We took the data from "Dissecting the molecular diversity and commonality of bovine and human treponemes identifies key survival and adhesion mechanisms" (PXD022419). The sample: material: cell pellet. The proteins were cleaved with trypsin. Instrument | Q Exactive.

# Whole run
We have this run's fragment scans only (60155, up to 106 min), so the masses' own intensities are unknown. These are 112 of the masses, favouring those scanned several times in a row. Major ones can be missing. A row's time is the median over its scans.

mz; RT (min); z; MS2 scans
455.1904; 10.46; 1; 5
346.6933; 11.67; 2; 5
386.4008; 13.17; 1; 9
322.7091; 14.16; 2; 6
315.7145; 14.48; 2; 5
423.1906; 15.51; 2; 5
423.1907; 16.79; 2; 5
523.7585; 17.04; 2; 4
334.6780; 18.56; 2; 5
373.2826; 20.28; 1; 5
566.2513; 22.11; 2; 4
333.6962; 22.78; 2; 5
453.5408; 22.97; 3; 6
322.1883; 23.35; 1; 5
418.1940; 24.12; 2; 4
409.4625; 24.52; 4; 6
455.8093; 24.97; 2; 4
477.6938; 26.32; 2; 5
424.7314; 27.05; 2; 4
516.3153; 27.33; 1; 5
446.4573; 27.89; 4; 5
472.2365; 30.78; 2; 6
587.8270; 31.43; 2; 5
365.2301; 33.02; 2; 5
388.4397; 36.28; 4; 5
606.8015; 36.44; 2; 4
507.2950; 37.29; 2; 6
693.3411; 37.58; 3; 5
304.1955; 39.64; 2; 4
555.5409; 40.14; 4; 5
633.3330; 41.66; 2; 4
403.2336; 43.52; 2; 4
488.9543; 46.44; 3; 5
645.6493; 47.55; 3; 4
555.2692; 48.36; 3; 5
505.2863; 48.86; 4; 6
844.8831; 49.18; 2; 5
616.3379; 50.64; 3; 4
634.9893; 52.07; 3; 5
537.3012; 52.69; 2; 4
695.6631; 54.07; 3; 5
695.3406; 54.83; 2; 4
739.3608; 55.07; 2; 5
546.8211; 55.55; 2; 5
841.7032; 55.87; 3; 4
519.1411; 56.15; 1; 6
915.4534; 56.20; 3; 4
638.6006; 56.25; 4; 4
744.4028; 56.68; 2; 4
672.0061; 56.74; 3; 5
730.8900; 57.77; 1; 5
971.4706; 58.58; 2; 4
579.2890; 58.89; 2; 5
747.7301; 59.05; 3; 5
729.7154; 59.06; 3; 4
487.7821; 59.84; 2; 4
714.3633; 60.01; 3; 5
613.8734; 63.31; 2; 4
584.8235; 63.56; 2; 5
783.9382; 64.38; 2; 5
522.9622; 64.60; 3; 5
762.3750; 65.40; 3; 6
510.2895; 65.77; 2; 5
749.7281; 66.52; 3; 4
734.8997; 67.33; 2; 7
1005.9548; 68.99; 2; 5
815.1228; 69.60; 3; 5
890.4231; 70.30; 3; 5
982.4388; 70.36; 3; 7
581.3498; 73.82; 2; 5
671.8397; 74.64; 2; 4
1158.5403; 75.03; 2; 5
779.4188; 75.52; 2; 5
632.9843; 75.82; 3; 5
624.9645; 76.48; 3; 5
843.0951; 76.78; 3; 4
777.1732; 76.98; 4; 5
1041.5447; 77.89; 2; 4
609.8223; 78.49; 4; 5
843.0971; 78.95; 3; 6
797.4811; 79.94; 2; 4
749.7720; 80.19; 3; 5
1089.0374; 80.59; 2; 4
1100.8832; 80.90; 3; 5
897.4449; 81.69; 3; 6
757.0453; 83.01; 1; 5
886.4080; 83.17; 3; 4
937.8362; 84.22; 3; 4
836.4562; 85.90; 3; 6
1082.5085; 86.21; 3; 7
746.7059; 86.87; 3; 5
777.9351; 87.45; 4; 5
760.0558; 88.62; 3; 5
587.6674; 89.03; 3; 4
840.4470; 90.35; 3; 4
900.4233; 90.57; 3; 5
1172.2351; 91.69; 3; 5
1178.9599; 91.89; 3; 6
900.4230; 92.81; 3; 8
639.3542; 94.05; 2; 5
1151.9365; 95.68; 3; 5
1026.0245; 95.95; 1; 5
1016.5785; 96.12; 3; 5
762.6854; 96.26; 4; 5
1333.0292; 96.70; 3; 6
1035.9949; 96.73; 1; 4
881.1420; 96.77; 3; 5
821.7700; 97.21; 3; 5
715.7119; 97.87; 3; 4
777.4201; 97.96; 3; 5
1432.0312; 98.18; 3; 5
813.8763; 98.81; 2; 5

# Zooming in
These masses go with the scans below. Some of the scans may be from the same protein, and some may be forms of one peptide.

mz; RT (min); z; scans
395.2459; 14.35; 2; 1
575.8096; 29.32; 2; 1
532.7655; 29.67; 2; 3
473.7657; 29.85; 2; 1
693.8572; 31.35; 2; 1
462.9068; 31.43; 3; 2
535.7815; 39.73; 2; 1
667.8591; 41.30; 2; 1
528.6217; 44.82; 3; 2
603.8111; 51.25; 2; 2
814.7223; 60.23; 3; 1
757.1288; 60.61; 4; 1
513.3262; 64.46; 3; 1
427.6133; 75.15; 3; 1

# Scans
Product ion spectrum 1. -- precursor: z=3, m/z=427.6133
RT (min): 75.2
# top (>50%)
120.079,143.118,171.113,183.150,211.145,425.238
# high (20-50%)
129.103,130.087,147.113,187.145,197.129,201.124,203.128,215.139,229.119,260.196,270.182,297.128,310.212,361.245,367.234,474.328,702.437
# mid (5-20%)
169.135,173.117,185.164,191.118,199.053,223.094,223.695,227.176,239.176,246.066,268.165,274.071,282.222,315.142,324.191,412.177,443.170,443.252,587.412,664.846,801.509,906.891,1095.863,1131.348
Potential peptides:
* AVVPLVDILTLK [99%]
From: Lipoprotein (FUT82_06000, A0A0B7GR82, Treponema phagedenis)
Peaks accounted for: 147.113: y1 +K, 260.196: y2 +L, 361.245: y3 +T, 474.328: y4 +L, 587.412: y5 +I, 702.437: y6 +D, 801.509: y7 +V, 171.113: b2 +AV, 270.182: b3 +V, 367.234: b4 +P, 129.103: y1-H2O, 130.087: y1-NH3, 143.118: a2, 310.212: VPL internal, 425.238: PLVD internal, 443.252: DILT internal

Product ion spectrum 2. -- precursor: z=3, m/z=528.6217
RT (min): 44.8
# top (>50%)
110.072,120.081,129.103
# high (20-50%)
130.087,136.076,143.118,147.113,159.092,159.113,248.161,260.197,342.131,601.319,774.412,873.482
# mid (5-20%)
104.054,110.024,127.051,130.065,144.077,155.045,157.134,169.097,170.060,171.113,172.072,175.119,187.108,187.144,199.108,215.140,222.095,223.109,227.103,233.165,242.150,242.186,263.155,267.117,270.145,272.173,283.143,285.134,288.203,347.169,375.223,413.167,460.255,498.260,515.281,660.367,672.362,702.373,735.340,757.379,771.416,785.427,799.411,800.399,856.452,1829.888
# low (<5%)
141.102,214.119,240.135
Potential peptides:
* KGTIDFHLAPEDLK [99%]
From: Lipoprotein (FUT82_06000, A0A0B7GR82, Treponema phagedenis)
Peaks accounted for: 147.113: y1 +K, 260.197: y2 +L, 375.223: y3 +D, 601.319: y5 +PE, 672.362: y6 +A, 515.281: b5, 799.411: b7 +FH, 129.103: y1-H2O, 130.087: y1-NH3, 242.186: y2-H2O, 169.097: b2-NH3, 270.145: b3-NH3, 498.260: b5-NH3, 771.416: a7, 342.131: PED internal, 413.167: APED internal, 110.072: immonium H, 120.081: immonium F

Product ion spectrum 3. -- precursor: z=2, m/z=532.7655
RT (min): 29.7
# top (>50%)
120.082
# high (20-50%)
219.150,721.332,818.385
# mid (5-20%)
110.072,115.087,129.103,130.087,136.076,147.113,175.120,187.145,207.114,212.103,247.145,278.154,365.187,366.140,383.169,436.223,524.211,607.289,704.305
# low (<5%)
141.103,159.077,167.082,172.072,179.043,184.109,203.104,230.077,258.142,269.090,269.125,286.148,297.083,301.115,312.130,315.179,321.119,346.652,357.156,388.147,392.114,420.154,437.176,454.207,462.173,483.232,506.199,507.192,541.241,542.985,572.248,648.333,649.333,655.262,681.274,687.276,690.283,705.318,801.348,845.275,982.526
Potential peptides:
* VFPNGNASMK [99%]
From: Lipoprotein (FUT82_06000, A0A0B7GR82, Treponema phagedenis)
Peaks accounted for: 147.113: y1 +K, 278.154: y2 +M, 365.187: y3 +S, 436.223: y4 +A, 607.289: y6 +GN, 721.332: y7 +N, 818.385: y8 +P, 483.232: y9 2+ +F, 247.145: b2 +VF, 129.103: y1-H2O, 130.087: y1-NH3, 704.305: y7-NH3, 219.150: a2, 159.077: AS internal, 172.072: NG internal, 184.109: PN-CO internal, 212.103: PN internal, 269.125: PNG internal, 357.156: NGNA internal, 383.169: PNGN internal, 454.207: PNGNA internal, 541.241: PNGNAS internal, 120.082: immonium F

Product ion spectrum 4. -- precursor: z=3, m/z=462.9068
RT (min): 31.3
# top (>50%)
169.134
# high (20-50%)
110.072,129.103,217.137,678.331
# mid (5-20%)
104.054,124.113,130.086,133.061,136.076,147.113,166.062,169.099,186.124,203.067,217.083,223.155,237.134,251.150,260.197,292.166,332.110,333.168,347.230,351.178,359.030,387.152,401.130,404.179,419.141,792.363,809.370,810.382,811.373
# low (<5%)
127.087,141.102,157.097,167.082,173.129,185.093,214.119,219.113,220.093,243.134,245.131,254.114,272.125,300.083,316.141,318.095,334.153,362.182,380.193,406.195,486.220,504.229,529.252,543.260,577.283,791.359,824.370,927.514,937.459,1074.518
Potential peptides:
* VNVHIEYKPSSN [99%]
From: Lipoprotein (FUT82_06000, A0A0B7GR82, Treponema phagedenis)
Peaks accounted for: 133.061: y1 +N, 220.093: y2 +S, 404.179: y4 +PS, 824.370: y7 +EYK, 937.459: y8 +I, 1074.518: y9 +H, 214.119: b2 +VN, 203.067: y2-NH3, 387.152: y4-NH3, 529.252: y9-NH3 2+, 186.124: a2, 254.114: PSS-H2O internal, 272.125: PSS internal, 351.178: NVH internal, 362.182: HIE-H2O internal, 380.193: HIE internal, 406.195: IEY internal, 110.072: immonium H, 136.076: immonium Y
Probable second peptide in the scan: LMTDDSLK (2+), giving 147.113: y1, 245.131: b2, 260.197: y2, 347.230: y3, 577.283: y5, 678.331: y6, 809.370: y7

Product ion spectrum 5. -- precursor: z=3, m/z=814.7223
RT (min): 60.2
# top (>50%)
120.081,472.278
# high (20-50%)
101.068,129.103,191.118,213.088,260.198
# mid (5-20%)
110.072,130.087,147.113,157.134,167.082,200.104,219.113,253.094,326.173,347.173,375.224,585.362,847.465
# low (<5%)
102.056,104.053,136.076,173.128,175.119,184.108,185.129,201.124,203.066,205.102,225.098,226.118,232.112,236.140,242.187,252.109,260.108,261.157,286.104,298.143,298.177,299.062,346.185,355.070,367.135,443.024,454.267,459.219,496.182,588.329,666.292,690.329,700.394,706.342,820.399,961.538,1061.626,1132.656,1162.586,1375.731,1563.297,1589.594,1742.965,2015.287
Potential peptides:
* FAQMSDTQENKDSIFDIPDIK [99%]
From: Lipoprotein (FUT82_06000, A0A0B7GR82, Treponema phagedenis)
Peaks accounted for: 147.113: y1 +K, 260.198: y2 +I, 375.224: y3 +D, 472.278: y4 +P, 585.362: y5 +I, 700.394: y6 +D, 847.465: y7 +F, 219.113: b2 +FA, 347.173: b3 +Q, 129.103: y1-H2O, 130.087: y1-NH3, 242.187: y2-H2O, 454.267: y4-H2O, 191.118: a2, 173.128: SI-CO internal, 200.104: AQ internal, 201.124: SI internal, 203.066: SD internal, 213.088: PD internal, 232.112: QM-CO internal, 260.108: QM internal, 326.173: DIP internal, 102.056: immonium E, 104.053: immonium M, 120.081: immonium F

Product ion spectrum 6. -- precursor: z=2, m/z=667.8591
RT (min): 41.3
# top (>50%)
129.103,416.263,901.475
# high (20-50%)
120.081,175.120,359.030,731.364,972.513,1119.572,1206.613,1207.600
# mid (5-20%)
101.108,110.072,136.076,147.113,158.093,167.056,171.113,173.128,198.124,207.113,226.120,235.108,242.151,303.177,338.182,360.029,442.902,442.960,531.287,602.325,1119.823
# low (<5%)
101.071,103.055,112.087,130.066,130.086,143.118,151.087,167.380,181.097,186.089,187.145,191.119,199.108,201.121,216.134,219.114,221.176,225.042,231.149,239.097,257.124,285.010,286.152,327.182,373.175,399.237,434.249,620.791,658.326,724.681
Potential peptides:
* KSFAGLEADIGAR [99%]
From: Lipoprotein (FUT82_06000, A0A0B7GR82, Treponema phagedenis)
Peaks accounted for: 175.120: y1 +R, 303.177: y3 +GA, 416.263: y4 +I, 531.287: y5 +D, 602.325: y6 +A, 731.364: y7 +E, 901.475: y9 +GL, 972.513: y10 +A, 1119.572: y11 +F, 1206.613: y12 +S, 216.134: b2 +KS, 158.093: y1-NH3, 286.152: y3-NH3, 399.237: y4-NH3, 198.124: b2-H2O, 199.108: b2-NH3, 101.108: a1, 143.118: GL-CO internal, 171.113: GL internal, 191.119: FA-CO internal, 207.113: SF-CO internal, 219.114: FA internal, 235.108: SF internal, 242.151: AGL internal, 112.087: immonium R-NH3, 120.081: immonium F

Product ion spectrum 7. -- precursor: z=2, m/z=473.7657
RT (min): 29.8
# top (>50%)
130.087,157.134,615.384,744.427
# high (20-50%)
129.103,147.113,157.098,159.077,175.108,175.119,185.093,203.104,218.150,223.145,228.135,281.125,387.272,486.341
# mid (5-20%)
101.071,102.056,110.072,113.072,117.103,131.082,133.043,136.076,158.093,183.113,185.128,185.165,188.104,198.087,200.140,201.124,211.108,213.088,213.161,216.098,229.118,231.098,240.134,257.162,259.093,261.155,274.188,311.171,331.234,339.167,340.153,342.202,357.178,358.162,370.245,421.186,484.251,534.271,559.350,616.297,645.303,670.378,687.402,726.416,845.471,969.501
Potential peptides:
* TTEEVLVR [99%]
From: Lipoprotein (FUT82_06000, A0A0B7GR82, Treponema phagedenis)
Peaks accounted for: 175.119: y1 +R, 274.188: y2 +V, 387.272: y3 +L, 486.341: y4 +V, 615.384: y5 +E, 744.427: y6 +E, 845.471: y7 +T, 203.104: b2 +TT, 158.093: y1-NH3, 257.162: y2-NH3, 370.245: y3-NH3, 726.416: y6-H2O, 185.093: b2-H2O, 175.108: a2, 340.153: EEV-H2O internal, 342.202: EVL internal, 358.162: EEV internal, 102.056: immonium E

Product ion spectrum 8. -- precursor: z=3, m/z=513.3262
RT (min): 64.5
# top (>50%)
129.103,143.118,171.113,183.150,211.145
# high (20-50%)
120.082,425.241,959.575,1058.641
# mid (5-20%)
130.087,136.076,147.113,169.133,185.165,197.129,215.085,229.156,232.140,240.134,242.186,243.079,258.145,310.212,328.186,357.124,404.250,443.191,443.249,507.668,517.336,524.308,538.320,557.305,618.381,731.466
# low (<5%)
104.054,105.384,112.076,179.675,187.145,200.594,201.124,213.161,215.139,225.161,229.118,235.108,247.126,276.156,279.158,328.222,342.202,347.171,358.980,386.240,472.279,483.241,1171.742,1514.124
Relative to scan 1, the neutral mass is about 257.14 Da heavier. Recurring here: scan 1's b2 and y1. Moved by the same mass: that scan's y2 to 517.336 (y4 here), y3 to 618.381 (y5 here), y4 to 731.466 (y6 here), y6 to 959.575 (y8 here), y7 to 1058.641 (y9 here).
Potential peptides:
* AVVPLVDILTLKEK [99%]
From: Lipoprotein (FUT82_06000, A0A0B7GR82, Treponema phagedenis)
Peaks accounted for: 147.113: y1 +K, 276.156: y2 +E, 404.250: y3 +K, 517.336: y4 +L, 618.381: y5 +T, 731.466: y6 +L, 959.575: y8 +DI, 1058.641: y9 +V, 1171.742: y10 +L, 171.113: b2 +AV, 129.103: y1-H2O, 130.087: y1-NH3, 258.145: y2-H2O, 386.240: y3-H2O, 143.118: a2, 242.186: a3, 310.212: VPL internal, 328.186: LVD internal, 328.222: ILT internal, 342.202: DIL internal, 425.241: PLVD internal, 443.249: DILT internal, 472.279: TLKE internal

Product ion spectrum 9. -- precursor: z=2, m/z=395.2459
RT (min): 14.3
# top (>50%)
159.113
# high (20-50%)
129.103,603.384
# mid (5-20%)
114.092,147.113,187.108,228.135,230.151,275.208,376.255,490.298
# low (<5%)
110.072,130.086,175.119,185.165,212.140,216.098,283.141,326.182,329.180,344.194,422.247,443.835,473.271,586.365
Potential peptides:
* SVLNTKK [99%]
From: Lipoprotein (FUT82_06000, A0A0B7GR82, Treponema phagedenis)
Peaks accounted for: 147.113: y1 +K, 275.208: y2 +K, 376.255: y3 +T, 490.298: y4 +N, 603.384: y5 +L, 187.108: b2 +SV, 129.103: y1-H2O, 130.086: y1-NH3, 473.271: y4-NH3, 159.113: a2, 212.140: TK-H2O internal, 216.098: NT internal, 228.135: LN internal, 230.151: TK internal, 326.182: NTK-H2O internal, 329.180: LNT internal, 344.194: NTK internal

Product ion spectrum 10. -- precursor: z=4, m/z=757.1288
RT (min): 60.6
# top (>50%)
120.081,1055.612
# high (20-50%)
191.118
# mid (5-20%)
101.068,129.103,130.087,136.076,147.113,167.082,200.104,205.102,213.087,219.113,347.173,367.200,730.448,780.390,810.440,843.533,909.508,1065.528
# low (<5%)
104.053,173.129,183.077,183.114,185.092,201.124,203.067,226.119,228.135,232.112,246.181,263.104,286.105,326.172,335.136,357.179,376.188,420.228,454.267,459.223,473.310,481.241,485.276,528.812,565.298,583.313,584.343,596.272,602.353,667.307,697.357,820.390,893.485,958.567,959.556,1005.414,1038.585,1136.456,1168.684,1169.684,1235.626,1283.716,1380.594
Against scan 5, this peptide measures about 583.34 Da heavier. Recurring here: scan 5's b2, b3 and y1. Moved by the same mass: scan 5's y2 to 843.533 (y7 here), y3 to 958.567 (y8 here), y4 to 1055.612 (y9 here), y6 to 1283.716 (y11 here).
Potential peptides:
* FAQMSDTQENKDSIFDIPDIKENLVK [90%]
From: Lipoprotein (FUT82_06000, A0A0B7GR82, Treponema phagedenis)
Peaks accounted for: 147.113: y1 +K, 246.181: y2 +V, 473.310: y4 +NL, 602.353: y5 +E, 730.448: y6 +K, 843.533: y7 +I, 958.567: y8 +D, 1055.612: y9 +P, 1283.716: y11 +DI, 219.113: b2 +FA, 347.173: b3 +Q, 129.103: y1-H2O, 130.087: y1-NH3, 584.343: y5-H2O, 1038.585: y9-NH3, 191.118: a2, 173.129: SI-CO internal, 183.114: SI-H2O internal, 185.092: PD-CO internal, 200.104: AQ internal, 201.124: SI internal, 203.067: SD internal, 213.087: PD internal, 228.135: NL internal, 263.104: FD internal, 326.172: DIP internal, 357.179: ENL internal, 376.188: IFD internal, 454.267: PDIK internal, 485.276: IKEN internal, 583.313: PDIKE internal, 697.357: PDIKEN internal, 104.053: immonium M, 120.081: immonium F

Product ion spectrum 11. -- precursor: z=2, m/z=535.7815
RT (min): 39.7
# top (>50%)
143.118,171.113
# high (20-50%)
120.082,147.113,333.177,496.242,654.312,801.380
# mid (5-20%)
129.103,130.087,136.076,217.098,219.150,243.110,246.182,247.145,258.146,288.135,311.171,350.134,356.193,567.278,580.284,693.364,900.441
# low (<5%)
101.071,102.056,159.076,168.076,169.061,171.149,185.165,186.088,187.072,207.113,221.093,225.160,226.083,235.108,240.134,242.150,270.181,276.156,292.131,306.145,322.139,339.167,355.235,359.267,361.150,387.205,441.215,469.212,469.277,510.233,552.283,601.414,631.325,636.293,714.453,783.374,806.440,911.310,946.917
Potential peptides:
* AVVFSAYGEK [99%]
From: Lipoprotein (FUT82_06000, A0A0B7GR82, Treponema phagedenis)
Peaks accounted for: 147.113: y1 +K, 276.156: y2 +E, 333.177: y3 +G, 496.242: y4 +Y, 567.278: y5 +A, 654.312: y6 +S, 801.380: y7 +F, 900.441: y8 +V, 171.113: b2 +AV, 270.181: b3 +V, 129.103: y1-H2O, 130.087: y1-NH3, 258.146: y2-H2O, 783.374: y7-H2O, 143.118: a2, 159.076: SA internal, 169.061: GE-H2O internal, 187.072: GE internal, 207.113: FS-CO internal, 217.098: FS-H2O internal, 219.150: VF-CO internal, 221.093: YG internal, 235.108: FS internal, 247.145: VF internal, 288.135: FSA-H2O internal, 292.131: AYG internal, 306.145: FSA internal, 322.139: SAY internal, 350.134: YGE internal, 469.212: FSAY internal, 102.056: immonium E, 120.082: immonium F, 136.076: immonium Y
Probable second peptide in the scan: QGGINGALIVK (2+), giving 186.088: b2, 243.110: b3, 246.182: y2, 356.193: b4, 359.267: y3, 714.453: y7

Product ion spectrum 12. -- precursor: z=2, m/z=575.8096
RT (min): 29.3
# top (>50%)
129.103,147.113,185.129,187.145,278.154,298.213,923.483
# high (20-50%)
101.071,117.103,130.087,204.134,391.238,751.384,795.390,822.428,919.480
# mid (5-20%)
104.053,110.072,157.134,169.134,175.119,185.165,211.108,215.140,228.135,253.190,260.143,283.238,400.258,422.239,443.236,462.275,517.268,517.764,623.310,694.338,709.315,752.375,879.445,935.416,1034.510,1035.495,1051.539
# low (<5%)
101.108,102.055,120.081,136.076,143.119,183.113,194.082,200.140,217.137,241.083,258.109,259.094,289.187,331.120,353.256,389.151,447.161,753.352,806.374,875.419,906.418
Potential peptides:
* VQTASIEPVGK + a sodium ion in place of a proton (+21.982 Da) (site open) [90%]
From: Lipoprotein (FUT82_06000, A0A0B7GR82, Treponema phagedenis)
Peaks accounted for: 147.113: y1 +K, 204.134: y2 +G, 400.258: y4 +PV, 822.428: y8, 923.483: y9 +T, 1051.539: y10 +Q, 228.135: b2 +VQ, 129.103: y1-H2O, 130.087: y1-NH3, 1034.510: y10-NH3, 517.268: y10-H2O 2+, 517.764: y10-NH3 2+, 211.108: b2-NH3, 200.140: a2, 101.071: immonium Q, 101.108: immonium K

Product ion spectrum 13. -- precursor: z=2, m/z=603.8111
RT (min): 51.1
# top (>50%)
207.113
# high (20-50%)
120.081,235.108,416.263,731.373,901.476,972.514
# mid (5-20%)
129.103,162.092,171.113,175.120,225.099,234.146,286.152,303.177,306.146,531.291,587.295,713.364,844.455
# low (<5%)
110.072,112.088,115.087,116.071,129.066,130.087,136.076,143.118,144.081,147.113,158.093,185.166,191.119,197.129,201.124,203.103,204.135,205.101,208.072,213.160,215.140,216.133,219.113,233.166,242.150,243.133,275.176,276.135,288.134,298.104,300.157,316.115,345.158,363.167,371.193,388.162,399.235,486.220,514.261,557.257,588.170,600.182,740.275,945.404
Relative to scan 6, this peptide measures about 128.10 Da lighter. The peaks in common include scan 6's y1, y3, y4, y5, y7, y9 and y10.
Potential peptides:
* SFAGLEADIGAR [99%]
From: Lipoprotein (FUT82_06000, A0A0B7GR82, Treponema phagedenis)
Peaks accounted for: 175.120: y1 +R, 303.177: y3 +GA, 416.263: y4 +I, 531.291: y5 +D, 731.373: y7 +EA, 844.455: y8 +L, 901.476: y9 +G, 972.514: y10 +A, 235.108: b2 +SF, 306.146: b3 +A, 363.167: b4 +G, 158.093: y1-NH3, 286.152: y3-NH3, 399.235: y4-NH3, 514.261: y5-NH3, 713.364: y7-H2O, 288.134: b3-H2O, 345.158: b4-H2O, 207.113: a2, 129.066: AG internal, 143.118: GL-CO internal, 171.113: GL internal, 191.119: FA-CO internal, 215.140: LE-CO internal, 219.113: FA internal, 242.150: AGL internal, 243.133: LE internal, 276.135: FAG internal, 298.104: EAD-H2O internal, 300.157: GLE internal, 316.115: EAD internal, 371.193: AGLE internal, 112.088: immonium R-NH3, 120.081: immonium F

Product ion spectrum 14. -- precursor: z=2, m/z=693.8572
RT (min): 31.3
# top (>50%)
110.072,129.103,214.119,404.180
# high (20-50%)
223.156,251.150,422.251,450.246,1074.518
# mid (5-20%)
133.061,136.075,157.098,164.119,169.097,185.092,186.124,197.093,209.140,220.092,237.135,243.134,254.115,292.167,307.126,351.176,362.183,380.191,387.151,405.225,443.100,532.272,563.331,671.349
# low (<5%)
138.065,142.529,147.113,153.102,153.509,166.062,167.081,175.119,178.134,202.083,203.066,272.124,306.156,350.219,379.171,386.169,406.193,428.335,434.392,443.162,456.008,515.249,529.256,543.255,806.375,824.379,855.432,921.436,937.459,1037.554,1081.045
The same neutral mass as scan 4, at another charge and at about the same time. Recurring here: that scan's b2, y1, y2, y4, y7, y8 and y9.
Potential peptides:
* VNVHIEYKPSSN [99%]
From: Lipoprotein (FUT82_06000, A0A0B7GR82, Treponema phagedenis)
Peaks accounted for: 133.061: y1 +N, 220.092: y2 +S, 307.126: y3 +S, 404.180: y4 +P, 532.272: y5 +K, 824.379: y7 +EY, 937.459: y8 +I, 1074.518: y9 +H, 214.119: b2 +VN, 450.246: b4 +VH, 563.331: b5 +I, 855.432: b7 +EY, 202.083: y2-H2O, 203.066: y2-NH3, 386.169: y4-H2O, 387.151: y4-NH3, 515.249: y5-NH3, 806.375: y7-H2O, 529.256: y9-NH3 2+, 197.093: b2-NH3, 186.124: a2, 422.251: a4, 157.098: PS-CO internal, 167.081: PS-H2O internal, 185.092: PS internal, 209.140: VH-CO internal, 223.156: HI-CO internal, 237.135: VH internal, 243.134: IE internal, 251.150: HI internal, 254.115: PSS-H2O internal, 272.124: PSS internal, 292.167: YK internal, 350.219: VHI internal, 351.176: NVH internal, 362.183: HIE-H2O internal, 380.191: HIE internal, 543.255: HIEY internal, 110.072: immonium H, 136.075: immonium Y

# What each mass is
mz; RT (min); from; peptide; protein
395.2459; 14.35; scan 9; SVLNTKK; Lipoprotein (A0A0B7GR82)
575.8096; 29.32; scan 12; VQTASIEPVGK with a sodium ion in place of a proton (+21.982 Da) (unlocalised); Lipoprotein (A0A0B7GR82)
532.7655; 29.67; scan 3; VFPNGNASMK; Lipoprotein (A0A0B7GR82)
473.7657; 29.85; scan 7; TTEEVLVR; Lipoprotein (A0A0B7GR82)
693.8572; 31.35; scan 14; VNVHIEYKPSSN; Lipoprotein (A0A0B7GR82)
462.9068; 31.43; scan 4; VNVHIEYKPSSN; Lipoprotein (A0A0B7GR82)
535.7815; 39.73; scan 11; AVVFSAYGEK; Lipoprotein (A0A0B7GR82)
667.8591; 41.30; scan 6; KSFAGLEADIGAR; Lipoprotein (A0A0B7GR82)
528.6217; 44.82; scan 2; KGTIDFHLAPEDLK; Lipoprotein (A0A0B7GR82)
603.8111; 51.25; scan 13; SFAGLEADIGAR; Lipoprotein (A0A0B7GR82)
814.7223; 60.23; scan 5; FAQMSDTQENKDSIFDIPDIK; Lipoprotein (A0A0B7GR82)
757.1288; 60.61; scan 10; FAQMSDTQENKDSIFDIPDIKENLVK; Lipoprotein (A0A0B7GR82)
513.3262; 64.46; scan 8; AVVPLVDILTLKEK; Lipoprotein (A0A0B7GR82)
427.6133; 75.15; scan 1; AVVPLVDILTLK; Lipoprotein (A0A0B7GR82)

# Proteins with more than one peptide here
- Scans 1, 2, 3, 4, 5, 6, 7, 8, 9, 10, 11, 12, 13 and 14: 13 peptides of Lipoprotein (FUT82_06000, A0A0B7GR82, Treponema phagedenis). These scans cover residues 29-38, 46-79, 90-102, 110-129, 163-172, 192-202 and 214-239 of its 239 residues.